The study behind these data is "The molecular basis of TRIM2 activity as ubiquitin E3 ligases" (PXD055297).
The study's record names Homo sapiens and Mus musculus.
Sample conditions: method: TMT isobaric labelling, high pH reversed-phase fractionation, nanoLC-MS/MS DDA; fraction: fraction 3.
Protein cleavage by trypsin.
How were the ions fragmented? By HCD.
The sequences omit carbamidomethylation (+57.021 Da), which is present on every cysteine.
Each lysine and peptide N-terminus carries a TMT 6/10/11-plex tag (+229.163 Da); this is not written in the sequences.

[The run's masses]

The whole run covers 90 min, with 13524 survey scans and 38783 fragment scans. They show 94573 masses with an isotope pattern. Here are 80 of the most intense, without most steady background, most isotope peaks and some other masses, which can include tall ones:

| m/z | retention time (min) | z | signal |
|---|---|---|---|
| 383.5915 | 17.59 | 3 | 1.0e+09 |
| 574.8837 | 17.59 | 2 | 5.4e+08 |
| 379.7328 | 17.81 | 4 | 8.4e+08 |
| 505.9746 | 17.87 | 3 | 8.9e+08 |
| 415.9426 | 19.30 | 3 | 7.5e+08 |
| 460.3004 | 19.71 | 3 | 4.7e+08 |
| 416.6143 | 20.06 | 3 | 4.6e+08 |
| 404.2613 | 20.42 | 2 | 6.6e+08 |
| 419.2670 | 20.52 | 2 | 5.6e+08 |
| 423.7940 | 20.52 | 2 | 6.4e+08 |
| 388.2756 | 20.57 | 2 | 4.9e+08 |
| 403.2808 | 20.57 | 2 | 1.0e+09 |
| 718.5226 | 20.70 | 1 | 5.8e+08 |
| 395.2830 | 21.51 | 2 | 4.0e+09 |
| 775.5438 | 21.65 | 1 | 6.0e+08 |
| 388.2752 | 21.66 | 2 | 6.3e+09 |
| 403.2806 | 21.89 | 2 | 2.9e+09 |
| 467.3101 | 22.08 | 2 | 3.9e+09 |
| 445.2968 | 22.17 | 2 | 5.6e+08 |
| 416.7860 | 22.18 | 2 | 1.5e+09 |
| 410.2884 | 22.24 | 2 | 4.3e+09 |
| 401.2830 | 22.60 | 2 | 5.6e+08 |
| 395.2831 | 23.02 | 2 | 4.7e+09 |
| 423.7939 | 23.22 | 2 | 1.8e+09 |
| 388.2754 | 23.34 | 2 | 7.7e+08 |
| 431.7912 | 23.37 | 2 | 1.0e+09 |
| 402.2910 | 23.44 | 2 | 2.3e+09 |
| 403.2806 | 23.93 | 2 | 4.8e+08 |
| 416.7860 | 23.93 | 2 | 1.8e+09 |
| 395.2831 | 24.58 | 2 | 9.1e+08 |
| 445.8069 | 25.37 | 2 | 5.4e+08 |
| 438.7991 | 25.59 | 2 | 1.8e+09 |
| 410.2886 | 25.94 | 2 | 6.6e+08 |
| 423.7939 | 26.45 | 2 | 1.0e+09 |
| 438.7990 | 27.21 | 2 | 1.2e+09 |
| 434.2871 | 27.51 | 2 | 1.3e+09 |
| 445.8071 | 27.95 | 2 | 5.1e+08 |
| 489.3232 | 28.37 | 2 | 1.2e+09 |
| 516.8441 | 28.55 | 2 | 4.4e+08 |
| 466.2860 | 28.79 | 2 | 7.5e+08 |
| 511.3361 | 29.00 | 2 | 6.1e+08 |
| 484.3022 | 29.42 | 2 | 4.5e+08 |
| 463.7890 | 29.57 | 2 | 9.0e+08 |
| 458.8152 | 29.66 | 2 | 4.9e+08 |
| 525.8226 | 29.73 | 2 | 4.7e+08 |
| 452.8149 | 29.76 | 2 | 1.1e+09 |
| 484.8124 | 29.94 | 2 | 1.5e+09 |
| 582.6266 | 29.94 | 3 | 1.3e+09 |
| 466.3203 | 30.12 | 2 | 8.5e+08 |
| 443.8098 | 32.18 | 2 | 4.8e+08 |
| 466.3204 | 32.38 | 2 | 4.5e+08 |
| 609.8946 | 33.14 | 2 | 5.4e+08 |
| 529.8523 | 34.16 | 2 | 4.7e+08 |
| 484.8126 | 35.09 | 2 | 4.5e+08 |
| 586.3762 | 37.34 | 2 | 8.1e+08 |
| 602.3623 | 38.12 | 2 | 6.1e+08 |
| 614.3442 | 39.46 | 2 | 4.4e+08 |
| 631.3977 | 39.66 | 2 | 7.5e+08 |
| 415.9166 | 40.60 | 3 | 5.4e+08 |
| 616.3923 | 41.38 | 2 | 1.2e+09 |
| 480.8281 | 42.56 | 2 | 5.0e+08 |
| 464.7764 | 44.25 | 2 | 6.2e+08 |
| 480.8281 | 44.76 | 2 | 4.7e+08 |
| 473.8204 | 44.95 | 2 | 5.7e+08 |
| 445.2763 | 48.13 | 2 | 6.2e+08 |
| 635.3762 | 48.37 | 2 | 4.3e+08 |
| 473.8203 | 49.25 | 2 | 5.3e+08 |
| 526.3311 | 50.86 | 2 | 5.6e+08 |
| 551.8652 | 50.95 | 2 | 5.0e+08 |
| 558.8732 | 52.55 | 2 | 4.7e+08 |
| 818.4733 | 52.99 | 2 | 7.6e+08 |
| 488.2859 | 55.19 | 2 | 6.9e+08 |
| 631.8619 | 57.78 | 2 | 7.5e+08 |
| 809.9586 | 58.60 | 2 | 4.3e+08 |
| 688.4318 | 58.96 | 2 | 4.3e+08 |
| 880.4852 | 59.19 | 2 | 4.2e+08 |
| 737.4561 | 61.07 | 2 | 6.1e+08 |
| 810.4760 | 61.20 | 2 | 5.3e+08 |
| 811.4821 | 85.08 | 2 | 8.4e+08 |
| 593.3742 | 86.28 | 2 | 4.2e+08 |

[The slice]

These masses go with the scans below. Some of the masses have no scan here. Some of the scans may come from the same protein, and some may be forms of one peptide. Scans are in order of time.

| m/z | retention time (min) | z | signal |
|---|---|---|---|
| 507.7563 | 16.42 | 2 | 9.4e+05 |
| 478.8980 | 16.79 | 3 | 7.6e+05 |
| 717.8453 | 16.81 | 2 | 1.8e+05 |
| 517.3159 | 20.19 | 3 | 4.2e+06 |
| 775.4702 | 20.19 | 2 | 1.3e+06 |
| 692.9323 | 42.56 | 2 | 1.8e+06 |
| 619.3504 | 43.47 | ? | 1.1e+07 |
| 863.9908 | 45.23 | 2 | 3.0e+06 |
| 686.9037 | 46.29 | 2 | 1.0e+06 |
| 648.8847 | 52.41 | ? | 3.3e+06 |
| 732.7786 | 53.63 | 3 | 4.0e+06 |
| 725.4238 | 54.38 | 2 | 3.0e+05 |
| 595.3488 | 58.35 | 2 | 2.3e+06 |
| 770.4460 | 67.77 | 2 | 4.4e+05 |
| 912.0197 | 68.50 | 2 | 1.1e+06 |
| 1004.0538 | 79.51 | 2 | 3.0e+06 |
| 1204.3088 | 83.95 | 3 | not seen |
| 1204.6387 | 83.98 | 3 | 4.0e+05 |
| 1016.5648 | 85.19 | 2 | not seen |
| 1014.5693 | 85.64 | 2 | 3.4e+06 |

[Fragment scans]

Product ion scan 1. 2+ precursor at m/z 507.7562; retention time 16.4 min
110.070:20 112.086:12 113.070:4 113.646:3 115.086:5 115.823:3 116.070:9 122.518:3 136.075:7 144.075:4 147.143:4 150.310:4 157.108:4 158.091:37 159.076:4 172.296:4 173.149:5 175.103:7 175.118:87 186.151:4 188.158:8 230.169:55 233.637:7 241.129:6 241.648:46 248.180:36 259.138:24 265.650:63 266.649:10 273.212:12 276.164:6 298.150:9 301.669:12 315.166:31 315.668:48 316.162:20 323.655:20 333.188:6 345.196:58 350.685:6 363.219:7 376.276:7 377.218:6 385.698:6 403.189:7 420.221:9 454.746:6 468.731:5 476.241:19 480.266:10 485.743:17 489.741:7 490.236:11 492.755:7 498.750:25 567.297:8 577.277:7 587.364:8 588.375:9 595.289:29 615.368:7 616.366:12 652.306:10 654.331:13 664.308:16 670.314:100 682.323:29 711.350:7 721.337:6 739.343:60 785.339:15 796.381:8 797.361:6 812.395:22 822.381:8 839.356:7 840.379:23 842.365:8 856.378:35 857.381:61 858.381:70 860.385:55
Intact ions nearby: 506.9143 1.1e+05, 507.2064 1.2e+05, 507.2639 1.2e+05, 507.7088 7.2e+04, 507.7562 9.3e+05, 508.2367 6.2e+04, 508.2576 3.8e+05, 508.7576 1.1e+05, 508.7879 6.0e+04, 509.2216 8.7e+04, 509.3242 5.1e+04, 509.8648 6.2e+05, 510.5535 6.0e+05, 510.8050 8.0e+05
Ion assignments:
m/z 670.314: y6
m/z 175.118: y1
m/z 739.343: b5
m/z 345.196: b1
m/z 230.169: tag ion
m/z 158.091: y1-NH3
m/z 595.289: b3
m/z 682.323: b4
m/z 498.750: p-H2O^2
m/z 259.138: y2-NH3
m/z 840.379: b6
m/z 812.395: a6
m/z 316.162: y3-NH3
m/z 664.308: b4-H2O
m/z 654.331: a4
m/z 112.086: Imm-R-NH3
m/z 480.266: a2
m/z 652.306: y6-H2O
m/z 420.221: y4
m/z 822.381: b6-H2O
m/z 567.297: a3
m/z 577.277: b3-H2O
m/z 711.350: a5
m/z 136.075: Imm-Y
m/z 403.189: y4-NH3
m/z 276.164: y2
m/z 721.337: b5-H2O
m/z 333.188: y3
m/z 157.108: y1-H2O
Candidate: DYSSGTR
Reliability: confident, 98%
From: Golgin subfamily A member 7 (Golga7, Q91W53)

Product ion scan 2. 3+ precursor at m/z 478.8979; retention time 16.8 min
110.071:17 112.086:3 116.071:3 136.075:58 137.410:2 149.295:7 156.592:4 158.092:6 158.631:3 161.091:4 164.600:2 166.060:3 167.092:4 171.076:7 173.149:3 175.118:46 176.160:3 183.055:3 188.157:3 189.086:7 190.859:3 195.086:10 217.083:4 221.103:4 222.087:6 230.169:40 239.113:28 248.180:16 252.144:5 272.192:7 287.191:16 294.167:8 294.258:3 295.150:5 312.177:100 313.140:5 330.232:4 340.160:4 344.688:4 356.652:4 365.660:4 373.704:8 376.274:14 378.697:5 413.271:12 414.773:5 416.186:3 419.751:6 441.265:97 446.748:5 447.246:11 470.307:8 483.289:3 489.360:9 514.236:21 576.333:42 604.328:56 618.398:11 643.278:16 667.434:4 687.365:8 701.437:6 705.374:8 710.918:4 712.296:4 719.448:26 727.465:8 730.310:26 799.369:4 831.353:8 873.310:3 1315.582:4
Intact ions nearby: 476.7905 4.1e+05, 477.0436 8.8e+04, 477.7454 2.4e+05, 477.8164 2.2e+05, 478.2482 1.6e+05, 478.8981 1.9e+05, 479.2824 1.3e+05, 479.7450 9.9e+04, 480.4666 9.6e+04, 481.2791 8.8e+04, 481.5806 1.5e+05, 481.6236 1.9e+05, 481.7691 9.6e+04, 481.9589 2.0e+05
Ion assignments:
m/z 312.177: y2
m/z 441.265: b3
m/z 136.075: Imm-Y
m/z 604.328: b4
m/z 175.118: y1
m/z 576.333: a4
m/z 230.169: tag ion
m/z 730.310: y6
m/z 514.236: y4
m/z 110.071: Imm-H
m/z 643.278: y5
m/z 287.191: b1
m/z 413.271: a3
m/z 705.374: b5
m/z 831.353: y7
m/z 294.167: y2-H2O
m/z 687.365: b5-H2O
m/z 171.076: int. TS-H2O
m/z 189.086: int. TS
m/z 158.092: y1-NH3
m/z 313.140: y5-H2O^2
m/z 295.150: y2-NH3
m/z 161.091: int. TS-CO
m/z 712.296: y6-H2O
m/z 365.660: y6^2
m/z 356.652: y6-H2O^2
m/z 217.083: int. SE
m/z 156.592: y2^2
m/z 416.186: y7^2
m/z 112.086: Imm-R-NH3
Candidate: GPGYTSESDHR
Reliability: confident, 99%
From: Isoform 2 of Fragile X messenger ribonucleoprotein 1 (Fmr1, P35922-2) (or a close relative)

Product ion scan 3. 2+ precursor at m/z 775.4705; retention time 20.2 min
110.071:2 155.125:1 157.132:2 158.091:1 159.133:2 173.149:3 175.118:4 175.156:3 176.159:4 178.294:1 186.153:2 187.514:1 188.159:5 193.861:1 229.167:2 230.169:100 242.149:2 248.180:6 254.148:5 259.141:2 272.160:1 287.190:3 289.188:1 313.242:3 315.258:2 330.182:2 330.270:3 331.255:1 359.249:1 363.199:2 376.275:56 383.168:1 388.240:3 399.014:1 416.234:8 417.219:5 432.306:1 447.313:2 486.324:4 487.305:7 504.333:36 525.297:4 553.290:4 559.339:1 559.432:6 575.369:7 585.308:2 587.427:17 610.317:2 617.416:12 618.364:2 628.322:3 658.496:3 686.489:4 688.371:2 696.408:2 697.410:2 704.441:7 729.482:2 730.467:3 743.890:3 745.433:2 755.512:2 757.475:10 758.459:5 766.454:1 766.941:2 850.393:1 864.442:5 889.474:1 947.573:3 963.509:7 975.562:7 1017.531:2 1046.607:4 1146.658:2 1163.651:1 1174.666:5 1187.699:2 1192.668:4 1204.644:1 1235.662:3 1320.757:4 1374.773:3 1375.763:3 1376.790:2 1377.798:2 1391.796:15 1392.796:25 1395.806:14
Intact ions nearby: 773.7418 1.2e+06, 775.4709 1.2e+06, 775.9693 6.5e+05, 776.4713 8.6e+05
Ion assignments:
m/z 230.169: tag ion
m/z 376.275: y1
m/z 504.333: y2
m/z 587.427: b1
m/z 963.509: y6
m/z 487.305: y2-NH3
m/z 975.562: b4
m/z 575.369: y3
m/z 559.432: a1
m/z 864.442: y5
m/z 1174.666: b6
m/z 686.489: b2
m/z 1046.607: b5
m/z 486.324: y2-H2O
m/z 658.496: a2
m/z 947.573: a4
m/z 359.249: y1-NH3
Candidate: KVCEAQK
Reliability: probable, 95%
From: E3 SUMO-protein ligase RanBP2 (Ranbp2, Q9ERU9)

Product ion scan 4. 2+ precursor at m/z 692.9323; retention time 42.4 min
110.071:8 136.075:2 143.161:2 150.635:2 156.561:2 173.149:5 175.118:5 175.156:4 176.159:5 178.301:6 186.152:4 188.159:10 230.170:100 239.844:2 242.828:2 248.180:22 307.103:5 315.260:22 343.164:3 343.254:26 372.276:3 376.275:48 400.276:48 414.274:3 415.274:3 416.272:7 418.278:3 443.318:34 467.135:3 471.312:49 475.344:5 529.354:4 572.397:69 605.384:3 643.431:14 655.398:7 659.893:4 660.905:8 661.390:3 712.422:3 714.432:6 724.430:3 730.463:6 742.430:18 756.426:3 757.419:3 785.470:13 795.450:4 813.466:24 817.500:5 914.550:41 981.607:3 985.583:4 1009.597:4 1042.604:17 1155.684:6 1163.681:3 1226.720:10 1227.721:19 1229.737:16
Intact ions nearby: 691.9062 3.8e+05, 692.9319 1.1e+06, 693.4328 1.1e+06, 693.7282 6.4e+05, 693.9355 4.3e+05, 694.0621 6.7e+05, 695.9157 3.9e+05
Ion assignments:
m/z 230.170: tag ion
m/z 572.397: y3
m/z 471.312: b3
m/z 400.276: b2
m/z 376.275: y1
m/z 914.550: y7
m/z 443.318: a3
m/z 343.254: b1
m/z 813.466: b7
m/z 315.260: a1
m/z 742.430: b6
m/z 1042.604: y9
m/z 643.431: y4
m/z 785.470: a7
m/z 655.398: b5
m/z 730.463: y5
m/z 714.432: a6
m/z 475.344: y2
m/z 817.500: y6
m/z 985.583: y8
m/z 795.450: b7-H2O
Candidate: LGAPSSAPVK
Reliability: confident, 99%
From: Thioredoxin domain-containing protein 11 (Txndc11, Q8K2W3)

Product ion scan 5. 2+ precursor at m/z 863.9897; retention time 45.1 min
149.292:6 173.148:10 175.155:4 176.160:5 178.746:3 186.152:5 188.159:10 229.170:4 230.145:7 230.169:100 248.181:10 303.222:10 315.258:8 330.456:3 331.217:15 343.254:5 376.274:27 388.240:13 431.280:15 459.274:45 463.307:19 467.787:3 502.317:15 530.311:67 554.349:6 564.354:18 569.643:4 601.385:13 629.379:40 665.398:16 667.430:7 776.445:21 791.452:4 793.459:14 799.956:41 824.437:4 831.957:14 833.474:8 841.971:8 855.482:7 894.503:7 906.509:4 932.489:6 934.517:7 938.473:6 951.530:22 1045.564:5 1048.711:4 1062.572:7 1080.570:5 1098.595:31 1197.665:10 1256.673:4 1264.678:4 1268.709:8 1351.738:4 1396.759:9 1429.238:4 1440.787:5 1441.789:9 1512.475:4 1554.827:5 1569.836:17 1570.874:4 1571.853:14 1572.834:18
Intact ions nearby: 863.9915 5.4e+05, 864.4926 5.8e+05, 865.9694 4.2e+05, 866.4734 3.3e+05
Ion assignments:
m/z 230.169: tag ion
m/z 530.311: b4
m/z 459.274: b3
m/z 629.379: b5
m/z 1098.595: y8
m/z 376.274: y1
m/z 951.530: y7
m/z 776.445: b6
m/z 463.307: y2
m/z 564.354: y3
m/z 665.398: y4
m/z 431.280: a3
m/z 502.317: a4
m/z 331.217: b1
m/z 793.459: y5
m/z 388.240: b2
m/z 601.385: a5
m/z 1197.665: y9
m/z 303.222: a1
m/z 1396.759: y12
m/z 1268.709: y10
m/z 833.474: b7
m/z 934.517: b8
m/z 855.482: p-NH3^2
m/z 1062.572: b9
m/z 894.503: y6
m/z 1264.678: b11
Candidate: TGAAVFGTQTTSK
Reliability: confident, 99%
From: E3 SUMO-protein ligase RanBP2 (Ranbp2, Q9ERU9)

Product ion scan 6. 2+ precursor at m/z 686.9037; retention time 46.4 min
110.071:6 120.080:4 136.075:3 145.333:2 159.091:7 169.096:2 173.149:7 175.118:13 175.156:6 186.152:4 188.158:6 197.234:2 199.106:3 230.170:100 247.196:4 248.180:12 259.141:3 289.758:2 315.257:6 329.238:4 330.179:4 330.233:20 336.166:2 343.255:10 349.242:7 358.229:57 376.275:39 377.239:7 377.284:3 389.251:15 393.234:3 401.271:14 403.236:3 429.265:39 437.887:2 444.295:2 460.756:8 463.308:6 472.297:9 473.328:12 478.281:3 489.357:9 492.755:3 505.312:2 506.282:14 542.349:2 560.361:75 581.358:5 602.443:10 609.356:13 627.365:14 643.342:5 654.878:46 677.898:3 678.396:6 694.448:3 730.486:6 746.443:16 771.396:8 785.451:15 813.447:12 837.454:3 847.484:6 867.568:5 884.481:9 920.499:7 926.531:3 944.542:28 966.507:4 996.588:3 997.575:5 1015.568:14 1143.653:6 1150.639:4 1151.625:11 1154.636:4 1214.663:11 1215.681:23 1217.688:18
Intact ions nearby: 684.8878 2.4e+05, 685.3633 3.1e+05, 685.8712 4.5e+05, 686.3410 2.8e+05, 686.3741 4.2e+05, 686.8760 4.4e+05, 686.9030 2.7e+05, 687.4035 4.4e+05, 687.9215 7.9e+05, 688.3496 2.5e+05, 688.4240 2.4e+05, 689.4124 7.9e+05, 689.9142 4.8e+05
Ion assignments:
m/z 230.170: tag ion
m/z 560.361: y3
m/z 358.229: b1
m/z 376.275: y1
m/z 429.265: b2
m/z 944.542: y6
m/z 330.233: a1
m/z 746.443: y4
m/z 785.451: a5
m/z 401.271: a2
m/z 1015.568: y7
m/z 627.365: b4
m/z 609.356: b4-H2O
m/z 813.447: b5
m/z 159.091: Imm-W
m/z 678.396: p-NH3^2
m/z 463.308: y2
m/z 847.484: y5
m/z 997.575: y7-H2O
m/z 677.898: p-H2O^2
m/z 199.106: int. PT
m/z 926.531: y6-H2O
m/z 542.349: y3-H2O
m/z 169.096: int. AP
Candidate: QAPTWPSK
Reliability: confident, 99%
From: Loricrin (LORICRIN, P23490, Homo sapiens)

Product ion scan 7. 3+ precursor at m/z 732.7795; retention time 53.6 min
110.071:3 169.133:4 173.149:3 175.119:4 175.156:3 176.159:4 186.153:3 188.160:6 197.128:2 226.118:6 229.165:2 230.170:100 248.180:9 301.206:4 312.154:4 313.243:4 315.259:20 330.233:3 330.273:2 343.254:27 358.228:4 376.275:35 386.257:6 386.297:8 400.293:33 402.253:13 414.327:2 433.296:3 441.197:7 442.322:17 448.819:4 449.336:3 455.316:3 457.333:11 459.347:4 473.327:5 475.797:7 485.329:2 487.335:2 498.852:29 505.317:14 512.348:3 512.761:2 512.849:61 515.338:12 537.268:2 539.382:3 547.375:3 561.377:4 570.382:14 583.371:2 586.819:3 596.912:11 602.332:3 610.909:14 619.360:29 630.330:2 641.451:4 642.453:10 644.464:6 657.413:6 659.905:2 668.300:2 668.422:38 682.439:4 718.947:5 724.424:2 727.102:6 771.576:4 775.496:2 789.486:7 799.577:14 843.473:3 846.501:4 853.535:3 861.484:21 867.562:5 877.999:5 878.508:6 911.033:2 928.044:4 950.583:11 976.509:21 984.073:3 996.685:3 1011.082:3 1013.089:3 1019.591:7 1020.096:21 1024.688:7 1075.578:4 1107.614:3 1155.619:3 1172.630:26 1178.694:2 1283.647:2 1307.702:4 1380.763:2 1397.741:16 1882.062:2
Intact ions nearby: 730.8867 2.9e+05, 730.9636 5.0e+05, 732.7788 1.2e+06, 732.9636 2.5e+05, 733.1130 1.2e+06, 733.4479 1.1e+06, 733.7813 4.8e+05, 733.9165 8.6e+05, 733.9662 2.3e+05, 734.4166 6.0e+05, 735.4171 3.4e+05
Ion assignments:
m/z 230.170: tag ion
m/z 512.849: b5^2
m/z 668.422: b8^2
m/z 376.275: y1
m/z 400.293: b3^2
m/z 619.360: y3
m/z 343.254: b1
m/z 1172.630: y8
m/z 861.484: y5
m/z 976.509: y6
m/z 315.259: a1
m/z 442.322: b2
m/z 1397.741: y10
m/z 799.577: b3
m/z 610.909: b7^2
m/z 505.317: y2
m/z 457.333: int. VK
m/z 1024.688: b5
m/z 789.486: b10^2
m/z 441.197: int. PVDE
m/z 226.118: int. PQ
m/z 878.508: y11^2 M+1
m/z 727.102: p-NH3^3
m/z 877.999: y11^2
m/z 312.154: int. PVD
m/z 169.133: int. PV-CO
m/z 448.819: b4^2
m/z 1075.578: y7
m/z 846.501: b11^2
m/z 561.377: b6^2
m/z 682.439: int. VKPQ
m/z 771.576: a3
m/z 843.473: y5-H2O
m/z 1155.619: y8-NH3
m/z 455.316: int. KP
m/z 586.819: y8^2
m/z 602.332: y3-NH3
m/z 659.905: b8-NH3^2
m/z 197.128: int. PV
m/z 911.033: b12^2
m/z 414.327: a2
m/z 583.371: int. KPQ
m/z 537.268: int. PQPVD
m/z 724.424: b9-NH3^2
Candidate: IVKPQPVDEINEK
Reliability: confident, 99%
From: G protein-coupled receptor associated sorting protein 3 (Gprasp3, Q6PB60)

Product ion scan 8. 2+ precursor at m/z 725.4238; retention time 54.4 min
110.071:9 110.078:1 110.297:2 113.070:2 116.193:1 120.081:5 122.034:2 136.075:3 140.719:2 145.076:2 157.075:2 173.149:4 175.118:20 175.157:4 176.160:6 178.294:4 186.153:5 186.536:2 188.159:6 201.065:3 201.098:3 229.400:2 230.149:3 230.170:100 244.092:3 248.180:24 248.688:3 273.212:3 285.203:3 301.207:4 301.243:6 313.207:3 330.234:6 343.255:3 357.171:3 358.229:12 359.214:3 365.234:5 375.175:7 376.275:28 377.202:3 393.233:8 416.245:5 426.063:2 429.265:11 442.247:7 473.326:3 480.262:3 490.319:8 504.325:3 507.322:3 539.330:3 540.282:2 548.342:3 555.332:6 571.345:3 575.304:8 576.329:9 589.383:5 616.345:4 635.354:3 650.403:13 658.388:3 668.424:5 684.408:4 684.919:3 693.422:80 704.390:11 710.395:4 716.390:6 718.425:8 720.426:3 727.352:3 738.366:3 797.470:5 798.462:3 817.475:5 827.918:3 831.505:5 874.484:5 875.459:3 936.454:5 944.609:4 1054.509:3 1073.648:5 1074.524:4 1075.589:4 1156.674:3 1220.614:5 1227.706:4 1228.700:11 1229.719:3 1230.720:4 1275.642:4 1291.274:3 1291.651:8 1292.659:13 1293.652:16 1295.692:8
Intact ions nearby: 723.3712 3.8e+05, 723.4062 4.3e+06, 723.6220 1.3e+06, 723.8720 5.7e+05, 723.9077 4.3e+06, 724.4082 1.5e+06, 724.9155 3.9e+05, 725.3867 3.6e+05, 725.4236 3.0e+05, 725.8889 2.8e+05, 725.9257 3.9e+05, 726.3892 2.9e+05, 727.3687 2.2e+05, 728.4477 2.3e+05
Ion assignments:
m/z 230.170: tag ion
m/z 693.422: p-CH4SO^2
m/z 376.275: y1
m/z 490.319: y2
m/z 718.425: y4
m/z 442.247: b2-CH4SO
m/z 555.332: b3-CH4SO
m/z 1073.648: y7
m/z 589.383: y3
m/z 831.505: y5
m/z 944.609: y6
m/z 377.202: b1
Candidate: M[Oxidation]ELLEVNK
Reliability: probable, 90%
From: TNFAIP3-interacting protein 1 (Tnip1, Q9WUU8)

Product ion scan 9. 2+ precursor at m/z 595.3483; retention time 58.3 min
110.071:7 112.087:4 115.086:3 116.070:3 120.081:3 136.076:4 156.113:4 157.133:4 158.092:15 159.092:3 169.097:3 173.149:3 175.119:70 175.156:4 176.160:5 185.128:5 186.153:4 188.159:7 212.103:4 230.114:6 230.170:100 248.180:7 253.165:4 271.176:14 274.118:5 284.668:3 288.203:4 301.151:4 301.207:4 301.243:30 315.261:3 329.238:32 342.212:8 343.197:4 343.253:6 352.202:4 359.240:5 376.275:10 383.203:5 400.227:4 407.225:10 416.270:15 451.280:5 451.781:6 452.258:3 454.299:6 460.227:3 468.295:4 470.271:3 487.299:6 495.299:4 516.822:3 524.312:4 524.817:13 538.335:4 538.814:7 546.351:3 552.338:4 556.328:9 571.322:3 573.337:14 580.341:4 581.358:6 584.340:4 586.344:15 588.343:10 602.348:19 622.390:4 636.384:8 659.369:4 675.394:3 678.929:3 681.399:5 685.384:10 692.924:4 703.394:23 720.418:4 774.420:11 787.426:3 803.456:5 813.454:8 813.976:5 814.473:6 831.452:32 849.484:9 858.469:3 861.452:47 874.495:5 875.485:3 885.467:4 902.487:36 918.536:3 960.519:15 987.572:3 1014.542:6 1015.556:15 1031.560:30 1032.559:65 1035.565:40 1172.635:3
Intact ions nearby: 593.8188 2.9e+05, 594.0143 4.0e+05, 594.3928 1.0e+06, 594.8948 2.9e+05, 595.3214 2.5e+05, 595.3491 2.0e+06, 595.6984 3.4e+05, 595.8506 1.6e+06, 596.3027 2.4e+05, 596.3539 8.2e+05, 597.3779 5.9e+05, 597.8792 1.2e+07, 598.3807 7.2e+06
Ion assignments:
m/z 230.170: tag ion
m/z 175.119: y1
m/z 861.452: y7
m/z 902.487: b6
m/z 329.238: b1
m/z 831.452: b5
m/z 301.243: a1
m/z 703.394: b4
m/z 602.348: b3
m/z 416.270: b2
m/z 158.092: y1-NH3
m/z 586.344: p-H2O^2
m/z 271.176: y2-NH3
m/z 774.420: y6
m/z 685.384: b4-H2O
m/z 588.343: y5
m/z 342.212: y3-NH3
m/z 813.454: b5-H2O
m/z 230.114: int. TQ
m/z 487.299: y4
m/z 359.240: y3
m/z 874.495: a6
m/z 185.128: int. AL
m/z 803.456: a5
m/z 274.118: int. SW
m/z 584.340: b3-H2O
m/z 301.151: int. TQA
m/z 112.087: Imm-R-NH3
m/z 212.103: int. TQ-H2O
m/z 288.203: y2
m/z 885.467: b6-NH3
m/z 157.133: int. AL-CO
m/z 470.271: y4-NH3
m/z 571.322: y5-NH3
m/z 159.092: Imm-W
Candidate: VSWTQALR
Reliability: confident, 99%
From: Nrf1 protein (Nrf1, Q99K73)

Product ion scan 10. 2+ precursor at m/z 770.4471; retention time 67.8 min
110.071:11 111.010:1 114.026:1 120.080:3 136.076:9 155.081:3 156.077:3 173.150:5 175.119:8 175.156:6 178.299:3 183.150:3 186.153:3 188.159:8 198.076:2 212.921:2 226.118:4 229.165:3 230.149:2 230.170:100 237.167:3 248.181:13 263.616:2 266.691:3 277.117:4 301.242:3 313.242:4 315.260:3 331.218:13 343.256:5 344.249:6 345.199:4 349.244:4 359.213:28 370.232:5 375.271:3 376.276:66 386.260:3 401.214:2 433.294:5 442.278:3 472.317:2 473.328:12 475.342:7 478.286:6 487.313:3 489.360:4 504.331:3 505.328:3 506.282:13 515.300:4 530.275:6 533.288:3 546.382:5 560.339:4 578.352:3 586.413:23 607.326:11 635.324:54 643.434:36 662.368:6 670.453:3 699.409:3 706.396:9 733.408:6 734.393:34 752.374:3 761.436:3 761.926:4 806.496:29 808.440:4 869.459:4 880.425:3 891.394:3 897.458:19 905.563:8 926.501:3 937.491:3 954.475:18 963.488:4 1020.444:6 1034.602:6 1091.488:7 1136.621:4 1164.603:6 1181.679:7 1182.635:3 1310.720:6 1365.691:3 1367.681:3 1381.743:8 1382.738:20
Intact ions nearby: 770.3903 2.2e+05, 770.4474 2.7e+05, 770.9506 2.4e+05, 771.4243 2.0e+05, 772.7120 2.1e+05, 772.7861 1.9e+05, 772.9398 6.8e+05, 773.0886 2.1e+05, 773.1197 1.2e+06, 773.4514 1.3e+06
Ion assignments:
m/z 230.170: tag ion
m/z 376.276: y1
m/z 635.324: b3
m/z 643.434: y4
m/z 734.393: b4
m/z 806.496: y5
m/z 359.213: b1
m/z 586.413: y3
m/z 897.458: b5
m/z 954.475: b6
m/z 331.218: a1
m/z 506.282: b2
m/z 607.326: a3
m/z 136.076: Imm-Y
m/z 706.396: a4
m/z 905.563: y6
m/z 1181.679: y8
m/z 478.286: a2
m/z 1034.602: y7
m/z 869.459: a5
m/z 489.360: y2
m/z 277.117: int. FE
m/z 761.926: p-NH3^2
m/z 761.436: p-H2O^2
m/z 120.080: Imm-F
m/z 155.081: int. GP
Candidate: EFEVYGPIK
Reliability: confident, 99%
From: U1 small nuclear ribonucleoprotein 70 kDa (Snrnp70, Q62376)

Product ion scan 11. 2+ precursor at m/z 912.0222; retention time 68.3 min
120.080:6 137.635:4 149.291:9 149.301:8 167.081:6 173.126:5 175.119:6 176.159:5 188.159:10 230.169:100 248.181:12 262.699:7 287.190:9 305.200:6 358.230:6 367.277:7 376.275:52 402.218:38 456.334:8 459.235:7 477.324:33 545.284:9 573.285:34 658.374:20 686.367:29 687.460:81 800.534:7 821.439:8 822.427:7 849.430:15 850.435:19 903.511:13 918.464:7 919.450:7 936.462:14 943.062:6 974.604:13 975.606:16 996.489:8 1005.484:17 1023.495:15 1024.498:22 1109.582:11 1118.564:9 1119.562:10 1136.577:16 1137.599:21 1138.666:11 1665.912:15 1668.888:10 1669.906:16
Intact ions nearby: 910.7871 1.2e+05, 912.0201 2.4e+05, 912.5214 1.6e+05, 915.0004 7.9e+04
Ion assignments:
m/z 230.169: tag ion
m/z 687.460: y4
m/z 376.275: y1
m/z 402.218: b2
m/z 573.285: b4
m/z 477.324: y2
m/z 686.367: b5
m/z 658.374: a5
m/z 1005.484: b8-H2O
m/z 1136.577: b9
m/z 849.430: b6
m/z 1023.495: b8
m/z 936.462: b7
m/z 903.511: p-NH3^2
m/z 974.604: y7
m/z 1119.562: b9-NH3
m/z 1118.564: b9-H2O
m/z 545.284: a4
m/z 287.190: b1
m/z 821.439: a6
m/z 459.235: b3
Candidate: GDGNLYSSLPLTK
Reliability: confident, 99%
From: Tumor necrosis factor receptor superfamily member 16 (Ngfr, Q9Z0W1)

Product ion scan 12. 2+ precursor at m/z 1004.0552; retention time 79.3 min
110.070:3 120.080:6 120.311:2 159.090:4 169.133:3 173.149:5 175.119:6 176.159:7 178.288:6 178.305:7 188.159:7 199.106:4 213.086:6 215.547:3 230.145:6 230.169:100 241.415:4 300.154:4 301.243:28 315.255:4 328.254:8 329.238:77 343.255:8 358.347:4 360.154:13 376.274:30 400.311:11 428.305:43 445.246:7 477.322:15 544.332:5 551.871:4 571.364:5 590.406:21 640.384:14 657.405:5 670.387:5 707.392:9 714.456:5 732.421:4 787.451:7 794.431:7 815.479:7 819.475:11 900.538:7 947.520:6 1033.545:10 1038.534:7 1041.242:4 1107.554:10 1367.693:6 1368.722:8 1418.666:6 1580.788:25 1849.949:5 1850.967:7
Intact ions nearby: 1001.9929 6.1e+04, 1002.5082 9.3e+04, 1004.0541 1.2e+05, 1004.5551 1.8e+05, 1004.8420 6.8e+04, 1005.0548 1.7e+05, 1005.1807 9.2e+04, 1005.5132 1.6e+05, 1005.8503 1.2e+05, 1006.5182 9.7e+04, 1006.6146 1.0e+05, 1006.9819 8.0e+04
Ion assignments:
m/z 230.169: tag ion
m/z 329.238: b1
m/z 428.305: b2
m/z 376.274: y1
m/z 301.243: a1
m/z 590.406: y3
m/z 477.322: y2
m/z 640.384: b4
m/z 360.154: int. PDF
m/z 400.311: a2
m/z 819.475: y6
m/z 1107.554: y8
m/z 787.451: b5
m/z 900.538: b6
m/z 213.086: int. PD
m/z 120.080: Imm-F
Candidate: VVPDFICQGGDITK
Reliability: confident, 99%
From: E3 SUMO-protein ligase RanBP2 (Ranbp2, Q9ERU9)

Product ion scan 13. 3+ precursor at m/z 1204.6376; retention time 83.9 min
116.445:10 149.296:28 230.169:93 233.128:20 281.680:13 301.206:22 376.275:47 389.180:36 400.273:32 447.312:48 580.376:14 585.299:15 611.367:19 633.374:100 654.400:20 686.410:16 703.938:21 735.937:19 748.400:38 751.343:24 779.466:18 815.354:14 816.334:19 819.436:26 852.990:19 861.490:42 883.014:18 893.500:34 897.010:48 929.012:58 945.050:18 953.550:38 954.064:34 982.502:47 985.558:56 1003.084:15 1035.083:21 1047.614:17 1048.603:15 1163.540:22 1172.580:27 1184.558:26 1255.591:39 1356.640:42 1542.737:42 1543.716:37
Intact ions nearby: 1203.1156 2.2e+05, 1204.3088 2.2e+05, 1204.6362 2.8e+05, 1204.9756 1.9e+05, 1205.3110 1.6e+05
Ion assignments:
m/z 633.374: y4
m/z 230.169: tag ion
m/z 929.012: b13^2
m/z 985.558: b14^2
m/z 447.312: y2
m/z 376.275: y1
m/z 982.502: y7
m/z 1356.640: y11
m/z 1542.737: y12
m/z 1255.591: y10
m/z 748.400: y5
m/z 893.500: b12^2
m/z 1184.558: y9
m/z 819.436: y6
m/z 301.206: b1
m/z 1035.083: b15^2
m/z 735.937: b9^2
m/z 779.466: b10^2
m/z 1047.614: b5
m/z 686.410: b8^2
Candidate: AM[Oxidation]ELKPLNVSNNALVWTASDYADGEAK picked at isotope +1
Reliability: confident, 99%
From: E3 SUMO-protein ligase RanBP2 (Ranbp2, Q9ERU9)

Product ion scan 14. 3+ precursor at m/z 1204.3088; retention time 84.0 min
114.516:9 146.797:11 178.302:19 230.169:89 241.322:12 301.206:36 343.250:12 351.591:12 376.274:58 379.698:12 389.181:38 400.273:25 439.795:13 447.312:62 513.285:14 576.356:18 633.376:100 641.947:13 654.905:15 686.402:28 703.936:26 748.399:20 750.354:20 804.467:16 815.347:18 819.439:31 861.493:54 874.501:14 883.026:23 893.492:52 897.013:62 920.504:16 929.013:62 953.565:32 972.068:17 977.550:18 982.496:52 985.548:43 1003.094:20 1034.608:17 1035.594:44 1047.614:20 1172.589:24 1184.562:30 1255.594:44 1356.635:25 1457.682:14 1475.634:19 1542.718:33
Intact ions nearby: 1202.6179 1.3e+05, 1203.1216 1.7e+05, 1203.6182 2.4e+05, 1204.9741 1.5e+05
Ion assignments:
m/z 633.376: y4
m/z 230.169: tag ion
m/z 447.312: y2
m/z 929.013: b13^2
m/z 376.274: y1
m/z 982.496: y7
m/z 893.492: b12^2
m/z 1255.594: y10
m/z 985.548: b14^2
m/z 301.206: b1
m/z 1542.718: y12
m/z 819.439: y6
m/z 1184.562: y9
m/z 686.402: b8^2
m/z 1356.635: y11
m/z 748.399: y5
m/z 1047.614: b5
m/z 576.356: y3
m/z 920.504: b13-NH3^2
m/z 513.285: b3-CH4SO
Candidate: AM[Oxidation]ELKPLNVSNNALVWTASDYADGEAK
Reliability: confident, 99%
From: E3 SUMO-protein ligase RanBP2 (Ranbp2, Q9ERU9)

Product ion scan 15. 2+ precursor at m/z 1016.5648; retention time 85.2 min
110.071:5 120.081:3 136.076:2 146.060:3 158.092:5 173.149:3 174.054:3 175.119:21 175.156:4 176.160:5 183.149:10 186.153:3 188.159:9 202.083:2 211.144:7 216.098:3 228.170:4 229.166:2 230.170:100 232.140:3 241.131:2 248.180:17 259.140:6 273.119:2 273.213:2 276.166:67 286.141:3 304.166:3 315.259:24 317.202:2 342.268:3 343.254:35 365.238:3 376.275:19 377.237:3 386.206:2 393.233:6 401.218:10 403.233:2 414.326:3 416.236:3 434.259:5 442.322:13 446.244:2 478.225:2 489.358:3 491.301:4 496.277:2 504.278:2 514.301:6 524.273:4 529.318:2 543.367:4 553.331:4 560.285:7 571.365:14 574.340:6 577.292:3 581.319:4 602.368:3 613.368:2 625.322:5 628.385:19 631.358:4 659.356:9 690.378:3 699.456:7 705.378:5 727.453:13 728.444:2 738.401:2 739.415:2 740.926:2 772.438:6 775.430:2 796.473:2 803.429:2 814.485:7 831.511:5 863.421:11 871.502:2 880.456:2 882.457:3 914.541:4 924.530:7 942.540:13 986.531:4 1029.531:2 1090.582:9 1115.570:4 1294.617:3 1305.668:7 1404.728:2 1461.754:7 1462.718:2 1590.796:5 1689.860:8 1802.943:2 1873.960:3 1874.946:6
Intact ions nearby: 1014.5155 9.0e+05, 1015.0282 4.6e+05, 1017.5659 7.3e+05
Ion assignments:
m/z 230.170: tag ion
m/z 276.166: y2
m/z 343.254: b1
m/z 315.259: a1
m/z 175.119: y1
m/z 628.385: b4
m/z 571.365: b3
m/z 442.322: b2
m/z 942.540: b7
m/z 727.453: b5
m/z 863.421: y7-NH3
m/z 401.218: int. PIW[Trp->Kynurenin]
m/z 183.149: int. PI-CO
m/z 1090.582: y9
m/z 1689.860: y15
m/z 1461.754: y13
m/z 1305.668: y11
m/z 814.485: b6
m/z 924.530: b7-H2O
m/z 699.456: a5
m/z 211.144: int. PI
m/z 514.301: int. PIW[Trp->Kynurenin]L
m/z 259.140: y2-NH3
m/z 158.092: y1-NH3
m/z 1590.796: y14
m/z 543.367: a3
m/z 304.166: int. IW[Trp->Kynurenin]
m/z 690.378: y6
m/z 216.098: int. SQ
m/z 414.326: a2
m/z 286.141: int. VEG
m/z 577.292: y5
m/z 796.473: b6-H2O
m/z 478.225: y4
m/z 403.233: int. W[Trp->Kynurenin]LV
m/z 880.456: y7
m/z 613.368: int. PIW[Trp->Kynurenin]LV
m/z 1404.728: y12
Candidate: IVEGVSQPIW[Trp->Kynurenin]LVSDTR
Reliability: probable, 90%
From: Phosphomevalonate kinase (Pmvk, Q9D1G2)

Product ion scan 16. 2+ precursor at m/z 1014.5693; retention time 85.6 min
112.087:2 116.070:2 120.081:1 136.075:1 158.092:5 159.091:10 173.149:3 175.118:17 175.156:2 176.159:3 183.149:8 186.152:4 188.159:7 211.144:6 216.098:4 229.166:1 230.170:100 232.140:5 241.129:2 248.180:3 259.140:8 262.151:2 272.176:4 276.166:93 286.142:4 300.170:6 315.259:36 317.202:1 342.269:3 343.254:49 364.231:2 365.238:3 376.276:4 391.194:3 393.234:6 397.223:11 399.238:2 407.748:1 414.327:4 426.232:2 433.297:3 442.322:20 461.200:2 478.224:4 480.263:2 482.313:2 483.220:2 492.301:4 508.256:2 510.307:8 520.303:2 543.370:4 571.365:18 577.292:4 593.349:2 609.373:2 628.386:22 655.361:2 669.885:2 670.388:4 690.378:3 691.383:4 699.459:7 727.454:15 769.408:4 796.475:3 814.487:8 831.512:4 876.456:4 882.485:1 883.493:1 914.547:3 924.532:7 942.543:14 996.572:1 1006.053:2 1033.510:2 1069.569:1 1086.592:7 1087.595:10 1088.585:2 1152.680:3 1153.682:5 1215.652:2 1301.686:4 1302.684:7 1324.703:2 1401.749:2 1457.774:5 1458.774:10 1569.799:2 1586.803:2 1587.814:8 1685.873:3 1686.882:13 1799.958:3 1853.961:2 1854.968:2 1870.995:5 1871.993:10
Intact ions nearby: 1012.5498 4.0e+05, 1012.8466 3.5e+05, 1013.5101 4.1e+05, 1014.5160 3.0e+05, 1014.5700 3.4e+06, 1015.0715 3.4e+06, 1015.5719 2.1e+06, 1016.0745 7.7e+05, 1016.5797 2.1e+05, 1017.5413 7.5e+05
Against scan 15, the neutral mass is about 3.99 Da lighter. Recurring here: that scan's b5, b6, b7, y1, y2, y4, y5 and y6. Shifted by that mass: that scan's y7 to 876.456, y9 to 1086.592, y11 to 1301.686, y13 to 1457.774, y14 to 1586.803.
Ion assignments:
m/z 230.170: tag ion
m/z 276.166: y2
m/z 343.254: b1
m/z 315.259: a1
m/z 628.386: b4
m/z 442.322: b2
m/z 571.365: b3
m/z 175.118: y1
m/z 727.454: b5
m/z 942.543: b7
m/z 397.223: int. PIW
m/z 159.091: Imm-W
m/z 814.487: b6
m/z 183.149: int. PI-CO
m/z 259.140: y2-NH3
m/z 510.307: int. PIWL
m/z 1086.592: y9
m/z 699.459: a5
m/z 924.532: b7-H2O
m/z 211.144: int. PI
m/z 300.170: int. IW
m/z 158.092: y1-NH3
m/z 1457.774: y13
m/z 414.327: a2
m/z 876.456: y7
m/z 577.292: y5
m/z 272.176: int. IW-CO
m/z 478.224: y4
m/z 286.142: int. VEG
m/z 1301.686: y11
m/z 216.098: int. SQ
m/z 543.370: a3
m/z 690.378: y6
m/z 1152.680: b9
m/z 796.475: b6-H2O
m/z 914.547: a7
m/z 1685.873: y15
m/z 391.194: y3
m/z 461.200: y4-NH3
m/z 609.373: int. PIWLV
m/z 1586.803: y14
m/z 399.238: int. WLV
m/z 1006.053: p-NH3^2
m/z 426.232: int. SQPI
m/z 1569.799: y14-NH3
m/z 112.087: Imm-R-NH3
m/z 1069.569: y9-NH3
Candidate: IVEGVSQPIWLVSDTR
Reliability: confident, 99%
From: Phosphomevalonate kinase (Pmvk, Q9D1G2)

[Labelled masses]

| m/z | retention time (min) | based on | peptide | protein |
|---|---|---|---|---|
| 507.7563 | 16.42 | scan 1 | DYSSGTR | Golga7 |
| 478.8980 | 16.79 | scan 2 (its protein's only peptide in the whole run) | GPGYTSESDHR | Fmr1 (or a close relative) (rests on one peptide) |
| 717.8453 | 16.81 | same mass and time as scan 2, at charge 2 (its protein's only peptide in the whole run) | GPGYTSESDHR | Fmr1 (or a close relative) (rests on one peptide) |
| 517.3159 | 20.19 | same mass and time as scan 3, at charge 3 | KVCEAQK | Ranbp2 |
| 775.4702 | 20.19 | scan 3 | KVCEAQK | Ranbp2 |
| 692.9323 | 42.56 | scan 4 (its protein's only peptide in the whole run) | LGAPSSAPVK | Txndc11 (rests on one peptide) |
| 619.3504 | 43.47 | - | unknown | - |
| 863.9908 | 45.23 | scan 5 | TGAAVFGTQTTSK | Ranbp2 |
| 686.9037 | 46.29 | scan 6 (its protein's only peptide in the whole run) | QAPTWPSK | LORICRIN (rests on one peptide) |
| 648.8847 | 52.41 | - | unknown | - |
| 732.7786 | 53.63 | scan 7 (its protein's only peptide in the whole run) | IVKPQPVDEINEK | Gprasp3 (rests on one peptide) |
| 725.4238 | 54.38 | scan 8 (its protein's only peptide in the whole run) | M[Oxidation]ELLEVNK | Tnip1 (rests on one peptide) |
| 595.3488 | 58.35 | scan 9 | VSWTQALR | Nrf1 |
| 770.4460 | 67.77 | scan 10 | EFEVYGPIK | Snrnp70 |
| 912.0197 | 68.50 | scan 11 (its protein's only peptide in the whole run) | GDGNLYSSLPLTK | Ngfr (rests on one peptide) |
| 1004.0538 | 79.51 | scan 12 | VVPDFICQGGDITK | Ranbp2 |
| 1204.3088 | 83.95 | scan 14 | AM[Oxidation]ELKPLNVSNNALVWTASDYADGEAK | Ranbp2 |
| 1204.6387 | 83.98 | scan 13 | AM[Oxidation]ELKPLNVSNNALVWTASDYADGEAK picked at isotope +1 | Ranbp2 |
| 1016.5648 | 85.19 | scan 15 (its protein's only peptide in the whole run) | IVEGVSQPIW[Trp->Kynurenin]LVSDTR | Pmvk (rests on one peptide) |
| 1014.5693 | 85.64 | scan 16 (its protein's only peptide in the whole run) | IVEGVSQPIWLVSDTR | Pmvk (rests on one peptide) |

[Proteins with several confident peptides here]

- Scans 3, 5, 12, 13 and 14: 4 peptides of E3 SUMO-protein ligase RanBP2 (Ranbp2, Q9ERU9). These scans cover residues 2594-2600, 2709-2721, 2819-2845 and 2945-2958 of its 3053 residues.